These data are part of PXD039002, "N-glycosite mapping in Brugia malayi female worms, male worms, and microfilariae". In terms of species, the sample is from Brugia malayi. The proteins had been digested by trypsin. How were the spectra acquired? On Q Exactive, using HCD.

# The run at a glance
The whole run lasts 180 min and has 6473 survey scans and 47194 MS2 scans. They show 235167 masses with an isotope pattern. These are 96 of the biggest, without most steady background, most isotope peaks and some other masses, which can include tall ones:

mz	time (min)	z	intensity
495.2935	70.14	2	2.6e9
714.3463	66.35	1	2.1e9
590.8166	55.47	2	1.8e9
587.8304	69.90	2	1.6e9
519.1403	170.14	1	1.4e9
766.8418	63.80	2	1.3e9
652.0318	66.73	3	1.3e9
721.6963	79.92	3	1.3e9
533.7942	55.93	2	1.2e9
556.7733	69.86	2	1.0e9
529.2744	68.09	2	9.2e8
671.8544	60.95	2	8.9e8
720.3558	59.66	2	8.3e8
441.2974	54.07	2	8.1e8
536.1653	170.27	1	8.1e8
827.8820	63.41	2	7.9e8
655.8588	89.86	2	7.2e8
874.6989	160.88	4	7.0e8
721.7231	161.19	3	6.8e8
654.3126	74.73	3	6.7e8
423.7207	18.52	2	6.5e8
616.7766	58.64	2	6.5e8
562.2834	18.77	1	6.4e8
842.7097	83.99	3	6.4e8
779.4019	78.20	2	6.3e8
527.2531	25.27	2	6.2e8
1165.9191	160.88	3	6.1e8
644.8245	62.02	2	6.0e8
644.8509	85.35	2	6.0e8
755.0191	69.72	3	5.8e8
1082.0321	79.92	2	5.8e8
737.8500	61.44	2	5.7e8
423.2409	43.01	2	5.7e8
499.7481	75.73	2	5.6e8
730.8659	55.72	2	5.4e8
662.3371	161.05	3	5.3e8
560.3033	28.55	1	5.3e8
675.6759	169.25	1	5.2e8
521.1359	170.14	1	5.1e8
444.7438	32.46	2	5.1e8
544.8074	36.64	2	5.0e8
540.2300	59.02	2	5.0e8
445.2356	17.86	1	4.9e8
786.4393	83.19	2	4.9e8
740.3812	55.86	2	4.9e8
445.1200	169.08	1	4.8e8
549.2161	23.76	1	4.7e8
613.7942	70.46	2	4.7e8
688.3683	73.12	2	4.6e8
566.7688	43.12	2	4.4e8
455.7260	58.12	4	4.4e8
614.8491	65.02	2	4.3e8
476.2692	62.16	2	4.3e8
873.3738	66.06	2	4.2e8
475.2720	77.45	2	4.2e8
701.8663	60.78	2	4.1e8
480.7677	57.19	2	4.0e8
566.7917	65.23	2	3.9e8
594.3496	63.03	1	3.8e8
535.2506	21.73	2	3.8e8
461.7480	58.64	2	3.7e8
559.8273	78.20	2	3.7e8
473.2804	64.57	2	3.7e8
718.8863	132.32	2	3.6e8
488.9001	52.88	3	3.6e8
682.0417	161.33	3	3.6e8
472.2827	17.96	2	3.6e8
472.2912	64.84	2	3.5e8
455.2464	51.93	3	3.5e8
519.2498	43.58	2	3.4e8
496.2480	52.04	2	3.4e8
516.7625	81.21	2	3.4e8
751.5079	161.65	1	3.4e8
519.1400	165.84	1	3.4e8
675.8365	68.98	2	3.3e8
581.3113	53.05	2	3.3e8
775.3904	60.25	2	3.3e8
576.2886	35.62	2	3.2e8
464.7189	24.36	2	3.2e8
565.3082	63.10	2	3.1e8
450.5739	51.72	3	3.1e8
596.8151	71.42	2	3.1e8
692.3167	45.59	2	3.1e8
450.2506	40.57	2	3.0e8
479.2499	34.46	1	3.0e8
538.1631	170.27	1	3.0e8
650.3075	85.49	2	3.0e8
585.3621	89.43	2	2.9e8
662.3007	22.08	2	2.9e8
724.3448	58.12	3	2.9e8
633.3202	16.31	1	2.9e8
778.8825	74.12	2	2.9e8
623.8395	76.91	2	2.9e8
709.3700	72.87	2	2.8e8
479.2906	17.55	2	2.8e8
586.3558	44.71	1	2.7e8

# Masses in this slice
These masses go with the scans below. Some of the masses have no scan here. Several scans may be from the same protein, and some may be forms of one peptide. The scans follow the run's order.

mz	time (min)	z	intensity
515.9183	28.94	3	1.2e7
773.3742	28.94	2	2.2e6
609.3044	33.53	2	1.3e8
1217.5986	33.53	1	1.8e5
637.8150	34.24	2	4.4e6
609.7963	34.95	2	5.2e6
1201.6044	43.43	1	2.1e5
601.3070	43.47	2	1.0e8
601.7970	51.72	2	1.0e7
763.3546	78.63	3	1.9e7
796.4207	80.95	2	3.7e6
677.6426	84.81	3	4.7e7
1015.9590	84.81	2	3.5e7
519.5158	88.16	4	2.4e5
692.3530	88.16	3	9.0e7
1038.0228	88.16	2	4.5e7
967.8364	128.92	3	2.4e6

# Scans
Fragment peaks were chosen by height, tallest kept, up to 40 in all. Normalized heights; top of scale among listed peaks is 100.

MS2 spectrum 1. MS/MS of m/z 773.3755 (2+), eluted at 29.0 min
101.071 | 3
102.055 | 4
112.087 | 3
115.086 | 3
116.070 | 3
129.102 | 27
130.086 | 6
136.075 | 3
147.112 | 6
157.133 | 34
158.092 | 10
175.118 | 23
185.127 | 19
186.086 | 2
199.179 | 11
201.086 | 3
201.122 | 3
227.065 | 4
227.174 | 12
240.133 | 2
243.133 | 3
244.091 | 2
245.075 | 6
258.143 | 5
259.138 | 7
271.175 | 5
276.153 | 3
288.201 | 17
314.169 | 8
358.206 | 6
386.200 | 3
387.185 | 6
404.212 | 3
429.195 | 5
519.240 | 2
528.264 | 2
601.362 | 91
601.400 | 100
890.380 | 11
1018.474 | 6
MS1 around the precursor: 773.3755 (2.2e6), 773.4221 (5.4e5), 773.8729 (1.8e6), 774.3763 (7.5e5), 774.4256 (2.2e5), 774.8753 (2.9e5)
Plausible peptides: {"AIEDVKGENADQEK": "very strong, 99%"}
Protein: Heat shock protein 60 (bma-hsp-60, A0A0K0JMP9)
Fragment assignments:
101.071 | 3 (immonium Q)
102.055 | 4 (immonium E)
112.087 | 3 (?)
115.086 | 3 (?)
116.070 | 3 (?)
129.102 | 27 (y1-H2O)
130.086 | 6 (y1-NH3)
136.075 | 3 (?)
147.112 | 6 (y1)
157.133 | 34 (a2)
158.092 | 10 (?)
175.118 | 23 (?)
185.127 | 19 (b2)
186.086 | 2 (?)
199.179 | 11 (?)
201.086 | 3 (?)
201.122 | 3 (?)
227.065 | 4 (?)
227.174 | 12 (?)
240.133 | 2 (?)
243.133 | 3 (?)
244.091 | 2 (?)
245.075 | 6 (?)
258.143 | 5 (y2-H2O)
259.138 | 7 (?)
271.175 | 5 (?)
276.153 | 3 (y2)
288.201 | 17 (?)
314.169 | 8 (b3)
358.206 | 6 (?)
386.200 | 3 (y3-H2O)
387.185 | 6 (y3-NH3)
404.212 | 3 (y3)
429.195 | 5 (b4)
519.240 | 2 (y4)
528.264 | 2 (b5)
601.362 | 91 (?)
601.400 | 100 (?)
890.380 | 11 (y8)
1018.474 | 6 (y9)

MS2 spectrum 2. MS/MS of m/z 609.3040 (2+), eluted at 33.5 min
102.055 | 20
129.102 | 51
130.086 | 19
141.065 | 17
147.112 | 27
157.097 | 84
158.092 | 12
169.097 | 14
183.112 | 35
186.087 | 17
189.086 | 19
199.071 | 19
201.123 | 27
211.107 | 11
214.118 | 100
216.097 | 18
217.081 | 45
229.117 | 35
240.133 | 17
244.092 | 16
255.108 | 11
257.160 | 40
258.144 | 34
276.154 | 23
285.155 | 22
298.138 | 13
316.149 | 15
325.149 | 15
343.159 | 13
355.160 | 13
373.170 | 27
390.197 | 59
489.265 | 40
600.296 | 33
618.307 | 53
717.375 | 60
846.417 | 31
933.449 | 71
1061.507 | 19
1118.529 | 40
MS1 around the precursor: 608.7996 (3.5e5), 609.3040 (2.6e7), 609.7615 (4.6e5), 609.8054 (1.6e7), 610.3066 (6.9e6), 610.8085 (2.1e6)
Plausible peptides: {"VGGASEVEVNEK": "very strong, 99%"}
Protein: Heat shock protein 60 (bma-hsp-60, A0A0K0JMP9)
Fragment assignments:
102.055 | 20 (immonium E)
129.102 | 51 (a2)
130.086 | 19 (y1-NH3)
141.065 | 17 (?)
147.112 | 27 (y1)
157.097 | 84 (b2)
158.092 | 12 (?)
169.097 | 14 (?)
183.112 | 35 (?)
186.087 | 17 (internal GGA)
189.086 | 19 (internal SE-CO)
199.071 | 19 (internal SE-H2O)
201.123 | 27 (internal EV-CO)
211.107 | 11 (internal EV-H2O)
214.118 | 100 (b3)
216.097 | 18 (internal GAS)
217.081 | 45 (internal SE)
229.117 | 35 (internal EV)
240.133 | 17 (?)
244.092 | 16 (internal NE)
255.108 | 11 (?)
257.160 | 40 (a4)
258.144 | 34 (y2-H2O)
276.154 | 23 (y2)
285.155 | 22 (b4)
298.138 | 13 (internal SEV-H2O)
316.149 | 15 (internal SEV)
325.149 | 15 (internal EVN-H2O)
343.159 | 13 (internal EVN)
355.160 | 13 (?)
373.170 | 27 (y3-NH3)
390.197 | 59 (y3)
489.265 | 40 (y4)
600.296 | 33 (b7)
618.307 | 53 (y5)
717.375 | 60 (y6)
846.417 | 31 (y7)
933.449 | 71 (y8)
1061.507 | 19 (y10)
1118.529 | 40 (y11)

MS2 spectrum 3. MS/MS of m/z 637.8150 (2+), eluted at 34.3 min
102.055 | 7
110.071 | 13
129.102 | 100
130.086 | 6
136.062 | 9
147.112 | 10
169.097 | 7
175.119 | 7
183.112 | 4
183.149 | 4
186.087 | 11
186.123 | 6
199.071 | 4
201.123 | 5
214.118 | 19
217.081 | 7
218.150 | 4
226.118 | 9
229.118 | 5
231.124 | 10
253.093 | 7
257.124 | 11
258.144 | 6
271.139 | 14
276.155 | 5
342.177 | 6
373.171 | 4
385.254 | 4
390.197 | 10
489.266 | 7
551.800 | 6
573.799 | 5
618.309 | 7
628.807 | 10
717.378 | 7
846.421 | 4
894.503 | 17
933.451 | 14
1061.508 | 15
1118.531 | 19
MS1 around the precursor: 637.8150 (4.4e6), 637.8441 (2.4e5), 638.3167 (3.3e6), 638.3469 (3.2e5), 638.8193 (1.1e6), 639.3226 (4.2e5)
Relative to scan 2, the neutral mass is about 57.02 Da heavier. Recurring here: scan 2's y3, y4, y5, y6, y7, y8, y10 and y11. Moved by the same mass: that scan's b2 to 214.118, b3 to 271.139, b4 to 342.177.
Plausible peptides: {"(cam)-VGGASEVEVNEK": "strong, 85%", "other": "very weak, 15%"}
Protein: Heat shock protein 60 (bma-hsp-60, A0A0K0JMP9)
Fragment assignments:
102.055 | 7 (immonium E)
110.071 | 13 (?)
129.102 | 100 (a1)
130.086 | 6 (y1-NH3)
136.062 | 9 (?)
147.112 | 10 (y1)
169.097 | 7 (?)
175.119 | 7 (?)
183.112 | 4 (?)
183.149 | 4 (?)
186.087 | 11 (internal GGA)
186.123 | 6 (a2)
199.071 | 4 (internal SE-H2O)
201.123 | 5 (internal EV-CO)
214.118 | 19 (b2)
217.081 | 7 (internal SE)
218.150 | 4 (?)
226.118 | 9 (?)
229.118 | 5 (internal EV)
231.124 | 10 (?)
253.093 | 7 (?)
257.124 | 11 (?)
258.144 | 6 (y2-H2O)
271.139 | 14 (b3)
276.155 | 5 (y2)
342.177 | 6 (b4)
373.171 | 4 (y3-NH3)
385.254 | 4 (?)
390.197 | 10 (y3)
489.266 | 7 (y4)
551.800 | 6 (?)
573.799 | 5 (?)
618.309 | 7 (y5)
628.807 | 10 (precursor-H2O++)
717.378 | 7 (y6)
846.421 | 4 (y7)
894.503 | 17 (?)
933.451 | 14 (y8)
1061.508 | 15 (y10)
1118.531 | 19 (y11)

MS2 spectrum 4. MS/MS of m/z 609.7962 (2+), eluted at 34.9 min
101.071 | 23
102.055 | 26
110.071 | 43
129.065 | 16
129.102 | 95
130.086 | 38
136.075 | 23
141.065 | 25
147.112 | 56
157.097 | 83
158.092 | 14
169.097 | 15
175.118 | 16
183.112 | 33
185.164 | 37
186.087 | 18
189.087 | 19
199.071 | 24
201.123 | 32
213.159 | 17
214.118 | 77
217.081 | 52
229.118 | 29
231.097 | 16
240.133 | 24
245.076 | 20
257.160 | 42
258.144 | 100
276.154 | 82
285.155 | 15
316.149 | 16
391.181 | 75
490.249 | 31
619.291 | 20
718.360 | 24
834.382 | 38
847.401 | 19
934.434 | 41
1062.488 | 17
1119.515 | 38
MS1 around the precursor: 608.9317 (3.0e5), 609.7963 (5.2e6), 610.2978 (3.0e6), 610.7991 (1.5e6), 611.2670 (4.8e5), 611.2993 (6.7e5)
Compared with scan 2, the neutral mass is about 0.98 Da heavier. Shared peaks include scan 2's b2, b3, b4, y1 and y2. Moved by the same mass: that scan's y3 to 391.181, y4 to 490.249, y5 to 619.291, y6 to 718.360, y7 to 847.401.
Plausible peptides: {"VGGASEVEVN(deam)EK": "very strong, 99%"}
Protein: Heat shock protein 60 (bma-hsp-60, A0A0K0JMP9)
Fragment assignments:
101.071 | 23 (internal GA-CO)
102.055 | 26 (immonium E)
110.071 | 43 (?)
129.065 | 16 (internal GA)
129.102 | 95 (a2)
130.086 | 38 (y1-NH3)
136.075 | 23 (?)
141.065 | 25 (?)
147.112 | 56 (y1)
157.097 | 83 (b2)
158.092 | 14 (?)
169.097 | 15 (?)
175.118 | 16 (?)
183.112 | 33 (?)
185.164 | 37 (?)
186.087 | 18 (internal GGA)
189.087 | 19 (internal SE-CO)
199.071 | 24 (internal SE-H2O)
201.123 | 32 (internal EV-CO)
213.159 | 17 (?)
214.118 | 77 (b3)
217.081 | 52 (internal SE)
229.118 | 29 (internal EV)
231.097 | 16 (?)
240.133 | 24 (?)
245.076 | 20 (internal N(deam)E)
257.160 | 42 (a4)
258.144 | 100 (y2-H2O)
276.154 | 82 (y2)
285.155 | 15 (b4)
316.149 | 16 (internal SEV)
391.181 | 75 (y3)
490.249 | 31 (y4)
619.291 | 20 (y5)
718.360 | 24 (y6)
834.382 | 38 (?)
847.401 | 19 (y7)
934.434 | 41 (y8)
1062.488 | 17 (y10)
1119.515 | 38 (y11)

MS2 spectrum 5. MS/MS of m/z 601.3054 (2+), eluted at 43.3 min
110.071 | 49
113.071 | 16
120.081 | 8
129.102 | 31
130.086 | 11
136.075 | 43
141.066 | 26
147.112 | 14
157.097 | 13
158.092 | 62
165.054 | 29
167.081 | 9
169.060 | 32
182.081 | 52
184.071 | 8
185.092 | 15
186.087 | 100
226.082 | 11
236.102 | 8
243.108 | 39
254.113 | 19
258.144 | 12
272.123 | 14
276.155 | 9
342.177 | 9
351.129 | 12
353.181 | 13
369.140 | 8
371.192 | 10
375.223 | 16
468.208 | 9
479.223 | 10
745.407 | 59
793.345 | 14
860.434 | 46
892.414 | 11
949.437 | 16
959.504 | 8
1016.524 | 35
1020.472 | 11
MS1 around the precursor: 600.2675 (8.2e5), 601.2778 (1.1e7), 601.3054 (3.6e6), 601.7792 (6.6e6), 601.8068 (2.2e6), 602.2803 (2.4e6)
Plausible peptides: {"NAGVDPSSVVEK": "very strong, 99%"}
Protein: Heat shock protein 60 (bma-hsp-60, A0A0K0JMP9)
Fragment assignments:
110.071 | 49 (?)
113.071 | 16 (?)
120.081 | 8 (?)
129.102 | 31 (y1-H2O)
130.086 | 11 (y1-NH3)
136.075 | 43 (?)
141.066 | 26 (?)
147.112 | 14 (y1)
157.097 | 13 (internal GV)
158.092 | 62 (a2)
165.054 | 29 (?)
167.081 | 9 (internal PS-H2O)
169.060 | 32 (b2-NH3)
182.081 | 52 (?)
184.071 | 8 (?)
185.092 | 15 (internal PS)
186.087 | 100 (b2)
226.082 | 11 (b3-NH3)
236.102 | 8 (?)
243.108 | 39 (b3)
254.113 | 19 (?)
258.144 | 12 (y2-H2O)
272.123 | 14 (internal GVD)
276.155 | 9 (y2)
342.177 | 9 (b4)
351.129 | 12 (?)
353.181 | 13 (?)
369.140 | 8 (?)
371.192 | 10 (internal PSSV)
375.223 | 16 (y3)
468.208 | 9 (?)
479.223 | 10 (?)
745.407 | 59 (y7)
793.345 | 14 (?)
860.434 | 46 (y8)
892.414 | 11 (?)
949.437 | 16 (?)
959.504 | 8 (y9)
1016.524 | 35 (y10)
1020.472 | 11 (?)

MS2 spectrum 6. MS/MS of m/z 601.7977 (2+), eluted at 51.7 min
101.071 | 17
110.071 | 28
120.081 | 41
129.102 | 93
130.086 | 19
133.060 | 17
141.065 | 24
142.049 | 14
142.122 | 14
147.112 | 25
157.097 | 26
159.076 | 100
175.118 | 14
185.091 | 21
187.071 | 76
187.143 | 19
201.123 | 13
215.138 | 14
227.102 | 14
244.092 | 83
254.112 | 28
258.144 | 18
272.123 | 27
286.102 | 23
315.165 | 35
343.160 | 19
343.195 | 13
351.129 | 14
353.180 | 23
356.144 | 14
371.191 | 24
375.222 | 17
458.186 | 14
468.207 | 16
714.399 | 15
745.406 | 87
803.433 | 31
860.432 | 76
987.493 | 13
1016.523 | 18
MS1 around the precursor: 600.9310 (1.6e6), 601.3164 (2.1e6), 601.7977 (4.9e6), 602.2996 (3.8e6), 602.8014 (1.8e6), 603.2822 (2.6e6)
Relative to scan 5, this peptide measures about 0.98 Da heavier. Recurring here: scan 5's y1, y3, y7, y8 and y10. Moved by the same mass: that scan's b2 to 187.071, b3 to 244.092, b4 to 343.160.
Plausible peptides: {"N(deam)AGVDPSSVVEK": "very strong, 98%"}
Protein: Heat shock protein 60 (bma-hsp-60, A0A0K0JMP9)
Fragment assignments:
101.071 | 17 (?)
110.071 | 28 (?)
120.081 | 41 (?)
129.102 | 93 (y1-H2O)
130.086 | 19 (y1-NH3)
133.060 | 17 (?)
141.065 | 24 (?)
142.049 | 14 (?)
142.122 | 14 (?)
147.112 | 25 (y1)
157.097 | 26 (internal GV)
159.076 | 100 (a2)
175.118 | 14 (?)
185.091 | 21 (internal PS)
187.071 | 76 (b2)
187.143 | 19 (?)
201.123 | 13 (?)
215.138 | 14 (?)
227.102 | 14 (?)
244.092 | 83 (b3)
254.112 | 28 (?)
258.144 | 18 (y2-H2O)
272.123 | 27 (internal GVD)
286.102 | 23 (?)
315.165 | 35 (a4)
343.160 | 19 (b4)
343.195 | 13 (?)
351.129 | 14 (?)
353.180 | 23 (?)
356.144 | 14 (?)
371.191 | 24 (internal PSSV)
375.222 | 17 (y3)
458.186 | 14 (b5)
468.207 | 16 (?)
714.399 | 15 (?)
745.406 | 87 (y7)
803.433 | 31 (?)
860.432 | 76 (y8)
987.493 | 13 (?)
1016.523 | 18 (y10)

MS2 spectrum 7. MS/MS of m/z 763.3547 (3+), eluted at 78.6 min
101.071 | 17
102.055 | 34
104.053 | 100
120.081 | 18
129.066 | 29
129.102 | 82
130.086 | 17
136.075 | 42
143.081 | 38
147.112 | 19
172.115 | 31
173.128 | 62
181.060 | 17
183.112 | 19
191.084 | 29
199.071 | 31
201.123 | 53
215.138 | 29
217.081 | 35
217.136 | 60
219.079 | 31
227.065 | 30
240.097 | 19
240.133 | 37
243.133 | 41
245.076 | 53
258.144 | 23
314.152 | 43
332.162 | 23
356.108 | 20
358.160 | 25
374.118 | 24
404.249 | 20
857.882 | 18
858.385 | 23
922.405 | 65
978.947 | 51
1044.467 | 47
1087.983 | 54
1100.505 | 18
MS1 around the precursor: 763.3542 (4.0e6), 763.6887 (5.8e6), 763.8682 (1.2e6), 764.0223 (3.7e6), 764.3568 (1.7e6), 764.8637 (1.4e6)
Plausible peptides: {"ISMIEDELEQSTSEYEKEK": "strong, 90%"}
Protein: Heat shock protein 60 (bma-hsp-60, A0A0K0JMP9)
Fragment assignments:
101.071 | 17 (immonium Q)
102.055 | 34 (immonium E)
104.053 | 100 (immonium M)
120.081 | 18 (?)
129.066 | 29 (?)
129.102 | 82 (y1-H2O)
130.086 | 17 (y1-NH3)
136.075 | 42 (immonium Y)
143.081 | 38 (?)
147.112 | 19 (y1)
172.115 | 31 (?)
173.128 | 62 (a2)
181.060 | 17 (?)
183.112 | 19 (b2-H2O)
191.084 | 29 (internal SM-CO)
199.071 | 31 (internal SE-H2O)
201.123 | 53 (b2)
215.138 | 29 (internal IE-CO)
217.081 | 35 (internal SE)
217.136 | 60 (?)
219.079 | 31 (internal SM)
227.065 | 30 (internal ED-H2O)
240.097 | 19 (?)
240.133 | 37 (?)
243.133 | 41 (internal IE)
245.076 | 53 (internal ED)
258.144 | 23 (y2-H2O)
314.152 | 43 (b3-H2O)
332.162 | 23 (b3)
356.108 | 20 (internal EDE-H2O)
358.160 | 25 (internal IED)
374.118 | 24 (internal EDE)
404.249 | 20 (y3)
857.882 | 18 (y14++)
858.385 | 23 (y14++ iso1)
922.405 | 65 (y15++)
978.947 | 51 (y16++)
1044.467 | 47 (y17++)
1087.983 | 54 (y18++)
1100.505 | 18 (y9)

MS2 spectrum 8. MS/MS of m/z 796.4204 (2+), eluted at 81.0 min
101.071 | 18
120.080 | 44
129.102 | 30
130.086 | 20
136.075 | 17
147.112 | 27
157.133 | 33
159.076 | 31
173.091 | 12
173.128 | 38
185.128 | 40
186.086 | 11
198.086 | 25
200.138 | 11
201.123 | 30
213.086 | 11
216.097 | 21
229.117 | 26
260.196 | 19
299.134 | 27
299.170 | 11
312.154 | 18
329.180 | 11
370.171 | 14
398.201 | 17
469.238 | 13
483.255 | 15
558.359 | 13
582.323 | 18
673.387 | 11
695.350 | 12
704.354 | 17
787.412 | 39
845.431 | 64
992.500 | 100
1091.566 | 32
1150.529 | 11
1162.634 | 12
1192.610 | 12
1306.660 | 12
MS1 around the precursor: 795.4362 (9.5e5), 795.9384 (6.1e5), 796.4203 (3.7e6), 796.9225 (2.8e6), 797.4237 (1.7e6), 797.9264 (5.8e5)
Plausible peptides: {"IATGGTVFGDDANLLK": "very strong, 99%"}
Protein: Heat shock protein 60 (bma-hsp-60, A0A0K0JMP9)
Fragment assignments:
101.071 | 18 (?)
120.080 | 44 (immonium F)
129.102 | 30 (y1-H2O)
130.086 | 20 (y1-NH3)
136.075 | 17 (?)
147.112 | 27 (y1)
157.133 | 33 (a2)
159.076 | 31 (internal TG)
173.091 | 12 (internal AT)
173.128 | 38 (internal TV-CO)
185.128 | 40 (b2)
186.086 | 11 (internal AN)
198.086 | 25 (internal TGG-H2O)
200.138 | 11 (?)
201.123 | 30 (internal TV)
213.086 | 11 (?)
216.097 | 21 (internal TGG)
229.117 | 26 (?)
260.196 | 19 (y2)
299.134 | 27 (?)
299.170 | 11 (internal ANL)
312.154 | 18 (?)
329.180 | 11 (?)
370.171 | 14 (?)
398.201 | 17 (?)
469.238 | 13 (?)
483.255 | 15 (b6-H2O)
558.359 | 13 (y5)
582.323 | 18 (b7-H2O)
673.387 | 11 (y6)
695.350 | 12 (y14-H2O++)
704.354 | 17 (y14++)
787.412 | 39 (precursor-H2O++)
845.431 | 64 (y8)
992.500 | 100 (y9)
1091.566 | 32 (y10)
1150.529 | 11 (?)
1162.634 | 12 (?)
1192.610 | 12 (y11)
1306.660 | 12 (y13)

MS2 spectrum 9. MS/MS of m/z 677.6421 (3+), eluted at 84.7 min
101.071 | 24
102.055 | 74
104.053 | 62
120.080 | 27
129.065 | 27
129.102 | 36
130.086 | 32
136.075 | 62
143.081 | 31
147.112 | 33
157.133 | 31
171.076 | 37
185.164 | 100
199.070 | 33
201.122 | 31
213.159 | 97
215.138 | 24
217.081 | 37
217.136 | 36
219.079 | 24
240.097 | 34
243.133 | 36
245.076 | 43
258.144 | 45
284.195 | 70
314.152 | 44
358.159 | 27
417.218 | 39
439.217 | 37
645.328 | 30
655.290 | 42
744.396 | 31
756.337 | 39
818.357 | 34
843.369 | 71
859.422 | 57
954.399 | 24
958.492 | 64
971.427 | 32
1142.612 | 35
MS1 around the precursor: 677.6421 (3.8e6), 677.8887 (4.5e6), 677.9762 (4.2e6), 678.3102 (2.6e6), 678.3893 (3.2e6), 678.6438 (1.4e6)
Relative to scan 7, the neutral mass is about 257.14 Da lighter. Shared peaks include scan 7's b2 and y1. Moved by the same mass: that scan's y9 to 843.369 (y7 here).
Plausible peptides: {"ISMIEDELEQSTSEYEK": "very strong, 99%"}
Protein: Heat shock protein 60 (bma-hsp-60, A0A0K0JMP9)
Fragment assignments:
101.071 | 24 (immonium Q)
102.055 | 74 (immonium E)
104.053 | 62 (immonium M)
120.080 | 27 (?)
129.065 | 27 (?)
129.102 | 36 (y1-H2O)
130.086 | 32 (y1-NH3)
136.075 | 62 (immonium Y)
143.081 | 31 (?)
147.112 | 33 (y1)
157.133 | 31 (?)
171.076 | 37 (?)
185.164 | 100 (?)
199.070 | 33 (?)
201.122 | 31 (b2)
213.159 | 97 (?)
215.138 | 24 (?)
217.081 | 37 (?)
217.136 | 36 (?)
219.079 | 24 (?)
240.097 | 34 (?)
243.133 | 36 (?)
245.076 | 43 (?)
258.144 | 45 (y2-H2O)
284.195 | 70 (?)
314.152 | 44 (b3-H2O)
358.159 | 27 (internal IED)
417.218 | 39 (?)
439.217 | 37 (y3)
645.328 | 30 (?)
655.290 | 42 (y5)
744.396 | 31 (?)
756.337 | 39 (y6)
818.357 | 34 (b7)
843.369 | 71 (y7)
859.422 | 57 (?)
954.399 | 24 (y8-NH3)
958.492 | 64 (?)
971.427 | 32 (y8)
1142.612 | 35 (?)
Likely co-fragmented peptide: LVAIVDVIDQNR (2+), giving b2 213.159, b3 284.195, y3 417.218, y5 645.328, y6 744.396, y7 859.422, y8 958.492, y10 1142.612

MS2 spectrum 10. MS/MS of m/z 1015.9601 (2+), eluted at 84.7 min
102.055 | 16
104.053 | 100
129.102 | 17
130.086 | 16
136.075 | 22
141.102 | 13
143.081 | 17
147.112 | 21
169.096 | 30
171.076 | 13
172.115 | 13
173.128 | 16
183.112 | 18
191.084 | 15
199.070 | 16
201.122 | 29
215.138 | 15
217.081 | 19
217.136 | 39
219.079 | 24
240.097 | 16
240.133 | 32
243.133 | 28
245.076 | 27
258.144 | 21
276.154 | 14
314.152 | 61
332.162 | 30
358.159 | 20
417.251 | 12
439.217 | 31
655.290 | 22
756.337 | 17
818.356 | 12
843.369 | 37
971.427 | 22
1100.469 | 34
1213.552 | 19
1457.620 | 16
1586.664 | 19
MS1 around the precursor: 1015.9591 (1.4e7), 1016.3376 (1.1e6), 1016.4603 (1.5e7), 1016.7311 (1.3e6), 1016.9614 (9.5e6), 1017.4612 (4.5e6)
The same neutral mass as scan 9, at another charge and at about the same time. Recurring here: scan 9's b2, b7, y1, y3, y5, y6, y7 and y8.
Plausible peptides: {"ISMIEDELEQSTSEYEK": "very strong, 99%"}
Protein: Heat shock protein 60 (bma-hsp-60, A0A0K0JMP9)
Fragment assignments:
102.055 | 16 (immonium E)
104.053 | 100 (immonium M)
129.102 | 17 (y1-H2O)
130.086 | 16 (y1-NH3)
136.075 | 22 (immonium Y)
141.102 | 13 (?)
143.081 | 17 (?)
147.112 | 21 (y1)
169.096 | 30 (?)
171.076 | 13 (?)
172.115 | 13 (?)
173.128 | 16 (a2)
183.112 | 18 (b2-H2O)
191.084 | 15 (internal SM-CO)
199.070 | 16 (internal SE-H2O)
201.122 | 29 (b2)
215.138 | 15 (internal IE-CO)
217.081 | 19 (internal SE)
217.136 | 39 (?)
219.079 | 24 (internal SM)
240.097 | 16 (?)
240.133 | 32 (?)
243.133 | 28 (internal IE)
245.076 | 27 (internal ED)
258.144 | 21 (y2-H2O)
276.154 | 14 (y2)
314.152 | 61 (b3-H2O)
332.162 | 30 (b3)
358.159 | 20 (internal IED)
417.251 | 12 (?)
439.217 | 31 (y3)
655.290 | 22 (y5)
756.337 | 17 (y6)
818.356 | 12 (b7)
843.369 | 37 (y7)
971.427 | 22 (y8)
1100.469 | 34 (y9)
1213.552 | 19 (y10)
1457.620 | 16 (y12)
1586.664 | 19 (y13)

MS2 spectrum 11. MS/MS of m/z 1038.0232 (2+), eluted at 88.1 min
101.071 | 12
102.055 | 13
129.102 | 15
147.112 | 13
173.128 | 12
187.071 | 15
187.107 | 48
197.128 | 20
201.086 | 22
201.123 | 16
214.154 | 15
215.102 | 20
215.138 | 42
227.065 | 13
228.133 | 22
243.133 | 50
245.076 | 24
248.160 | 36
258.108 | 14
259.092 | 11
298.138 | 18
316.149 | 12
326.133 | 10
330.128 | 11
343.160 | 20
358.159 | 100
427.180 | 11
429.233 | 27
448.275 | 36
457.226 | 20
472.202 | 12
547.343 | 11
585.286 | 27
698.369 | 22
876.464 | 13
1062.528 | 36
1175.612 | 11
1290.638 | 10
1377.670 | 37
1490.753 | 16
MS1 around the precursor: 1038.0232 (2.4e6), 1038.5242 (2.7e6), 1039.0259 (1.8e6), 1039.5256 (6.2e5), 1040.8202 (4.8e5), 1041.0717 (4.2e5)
Plausible peptides: {"IEDVQISDLGEAEEVSITK": "very strong, 99%"}
Protein: Heat shock protein 60 (bma-hsp-60, A0A0K0JMP9)
Fragment assignments:
101.071 | 12 (immonium Q)
102.055 | 13 (immonium E)
129.102 | 15 (y1-H2O)
147.112 | 13 (y1)
173.128 | 12 (internal IS-CO)
187.071 | 15 (internal GE)
187.107 | 48 (internal VS)
197.128 | 20 (?)
201.086 | 22 (internal EA)
201.123 | 16 (internal IS)
214.154 | 15 (?)
215.102 | 20 (internal DV)
215.138 | 42 (a2)
227.065 | 13 (internal ED-H2O)
228.133 | 22 (internal VQ)
243.133 | 50 (b2)
245.076 | 24 (internal ED)
248.160 | 36 (y2)
258.108 | 14 (internal GEA)
259.092 | 11 (internal EE)
298.138 | 18 (internal ISD-H2O)
316.149 | 12 (internal ISD)
326.133 | 10 (?)
330.128 | 11 (internal EAE)
343.160 | 20 (internal DVQ)
358.159 | 100 (b3)
427.180 | 11 (?)
429.233 | 27 (a4)
448.275 | 36 (y4)
457.226 | 20 (b4)
472.202 | 12 (internal EDVQ)
547.343 | 11 (y5)
585.286 | 27 (b5)
698.369 | 22 (b6)
876.464 | 13 (y8)
1062.528 | 36 (y10)
1175.612 | 11 (y11)
1290.638 | 10 (y12)
1377.670 | 37 (y13)
1490.753 | 16 (y14)

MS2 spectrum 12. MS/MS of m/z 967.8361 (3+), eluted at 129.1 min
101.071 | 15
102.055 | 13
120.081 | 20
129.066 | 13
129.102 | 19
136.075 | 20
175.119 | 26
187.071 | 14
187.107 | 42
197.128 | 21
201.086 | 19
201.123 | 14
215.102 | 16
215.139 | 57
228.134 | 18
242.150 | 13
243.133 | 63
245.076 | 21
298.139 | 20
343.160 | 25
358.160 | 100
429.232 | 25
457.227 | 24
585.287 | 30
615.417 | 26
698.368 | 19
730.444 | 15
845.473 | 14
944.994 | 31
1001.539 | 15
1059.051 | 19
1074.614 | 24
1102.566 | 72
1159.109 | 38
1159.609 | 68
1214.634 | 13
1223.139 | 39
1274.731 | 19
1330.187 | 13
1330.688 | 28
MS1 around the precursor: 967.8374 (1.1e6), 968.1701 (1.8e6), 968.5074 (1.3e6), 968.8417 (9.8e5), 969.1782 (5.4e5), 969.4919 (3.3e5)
Compared with scan 11, this peptide measures about 826.45 Da heavier. The peaks in common include scan 11's b2, b3, b4, b5 and b6. Moved by the same mass: scan 11's y2 to 1074.614 (y9 here), y4 to 1274.731 (y11 here).
Plausible peptides: {"IEDVQISDLGEAEEVSITKDDTLILR": "very strong, 99%"}
Protein: Heat shock protein 60 (bma-hsp-60, A0A0K0JMP9)
Fragment assignments:
101.071 | 15 (immonium Q)
102.055 | 13 (immonium E)
120.081 | 20 (?)
129.066 | 13 (?)
129.102 | 19 (?)
136.075 | 20 (?)
175.119 | 26 (y1)
187.071 | 14 (internal GE)
187.107 | 42 (internal VS)
197.128 | 21 (?)
201.086 | 19 (internal EA)
201.123 | 14 (internal IS)
215.102 | 16 (internal DV)
215.139 | 57 (a2)
228.134 | 18 (internal VQ)
242.150 | 13 (internal QI)
243.133 | 63 (b2)
245.076 | 21 (internal ED)
298.139 | 20 (?)
343.160 | 25 (internal DVQ)
358.160 | 100 (b3)
429.232 | 25 (a4)
457.227 | 24 (b4)
585.287 | 30 (b5)
615.417 | 26 (y5)
698.368 | 19 (b6)
730.444 | 15 (y6)
845.473 | 14 (y7)
944.994 | 31 (y17++)
1001.539 | 15 (y18++)
1059.051 | 19 (y19++)
1074.614 | 24 (y9)
1102.566 | 72 (y20++)
1159.109 | 38 (y21++)
1159.609 | 68 (y21++ iso1)
1214.634 | 13 (y22-NH3++)
1223.139 | 39 (y22++)
1274.731 | 19 (y11)
1330.187 | 13 (y24++)
1330.688 | 28 (y24++ iso1)

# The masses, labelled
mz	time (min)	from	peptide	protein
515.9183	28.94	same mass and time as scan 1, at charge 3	AIEDVKGENADQEK	bma-hsp-60
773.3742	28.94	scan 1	AIEDVKGENADQEK	bma-hsp-60
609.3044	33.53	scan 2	VGGASEVEVNEK	bma-hsp-60
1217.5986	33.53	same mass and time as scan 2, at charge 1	VGGASEVEVNEK	bma-hsp-60
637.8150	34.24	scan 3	(cam)-VGGASEVEVNEK	bma-hsp-60
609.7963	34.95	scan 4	VGGASEVEVN(deam)EK	bma-hsp-60
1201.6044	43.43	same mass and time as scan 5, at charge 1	NAGVDPSSVVEK	bma-hsp-60
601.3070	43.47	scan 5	NAGVDPSSVVEK	bma-hsp-60
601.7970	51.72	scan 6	N(deam)AGVDPSSVVEK	bma-hsp-60
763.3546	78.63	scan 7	ISMIEDELEQSTSEYEKEK	bma-hsp-60
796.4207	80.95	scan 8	IATGGTVFGDDANLLK	bma-hsp-60
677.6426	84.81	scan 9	ISMIEDELEQSTSEYEK	bma-hsp-60
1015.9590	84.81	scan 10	ISMIEDELEQSTSEYEK	bma-hsp-60
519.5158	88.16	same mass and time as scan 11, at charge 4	IEDVQISDLGEAEEVSITK	bma-hsp-60
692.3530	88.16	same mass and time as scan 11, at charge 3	IEDVQISDLGEAEEVSITK	bma-hsp-60
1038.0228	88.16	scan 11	IEDVQISDLGEAEEVSITK	bma-hsp-60
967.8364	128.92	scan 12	IEDVQISDLGEAEEVSITKDDTLILR	bma-hsp-60

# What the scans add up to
- Scans 1, 2, 3, 4, 5, 6, 7, 8, 9, 10, 11 and 12: 8 peptides of Heat shock protein 60 (bma-hsp-60, A0A0K0JMP9). These scans cover residues 316-357, 369-387, 404-415, 448-461 and 480-491 of its 574 residues.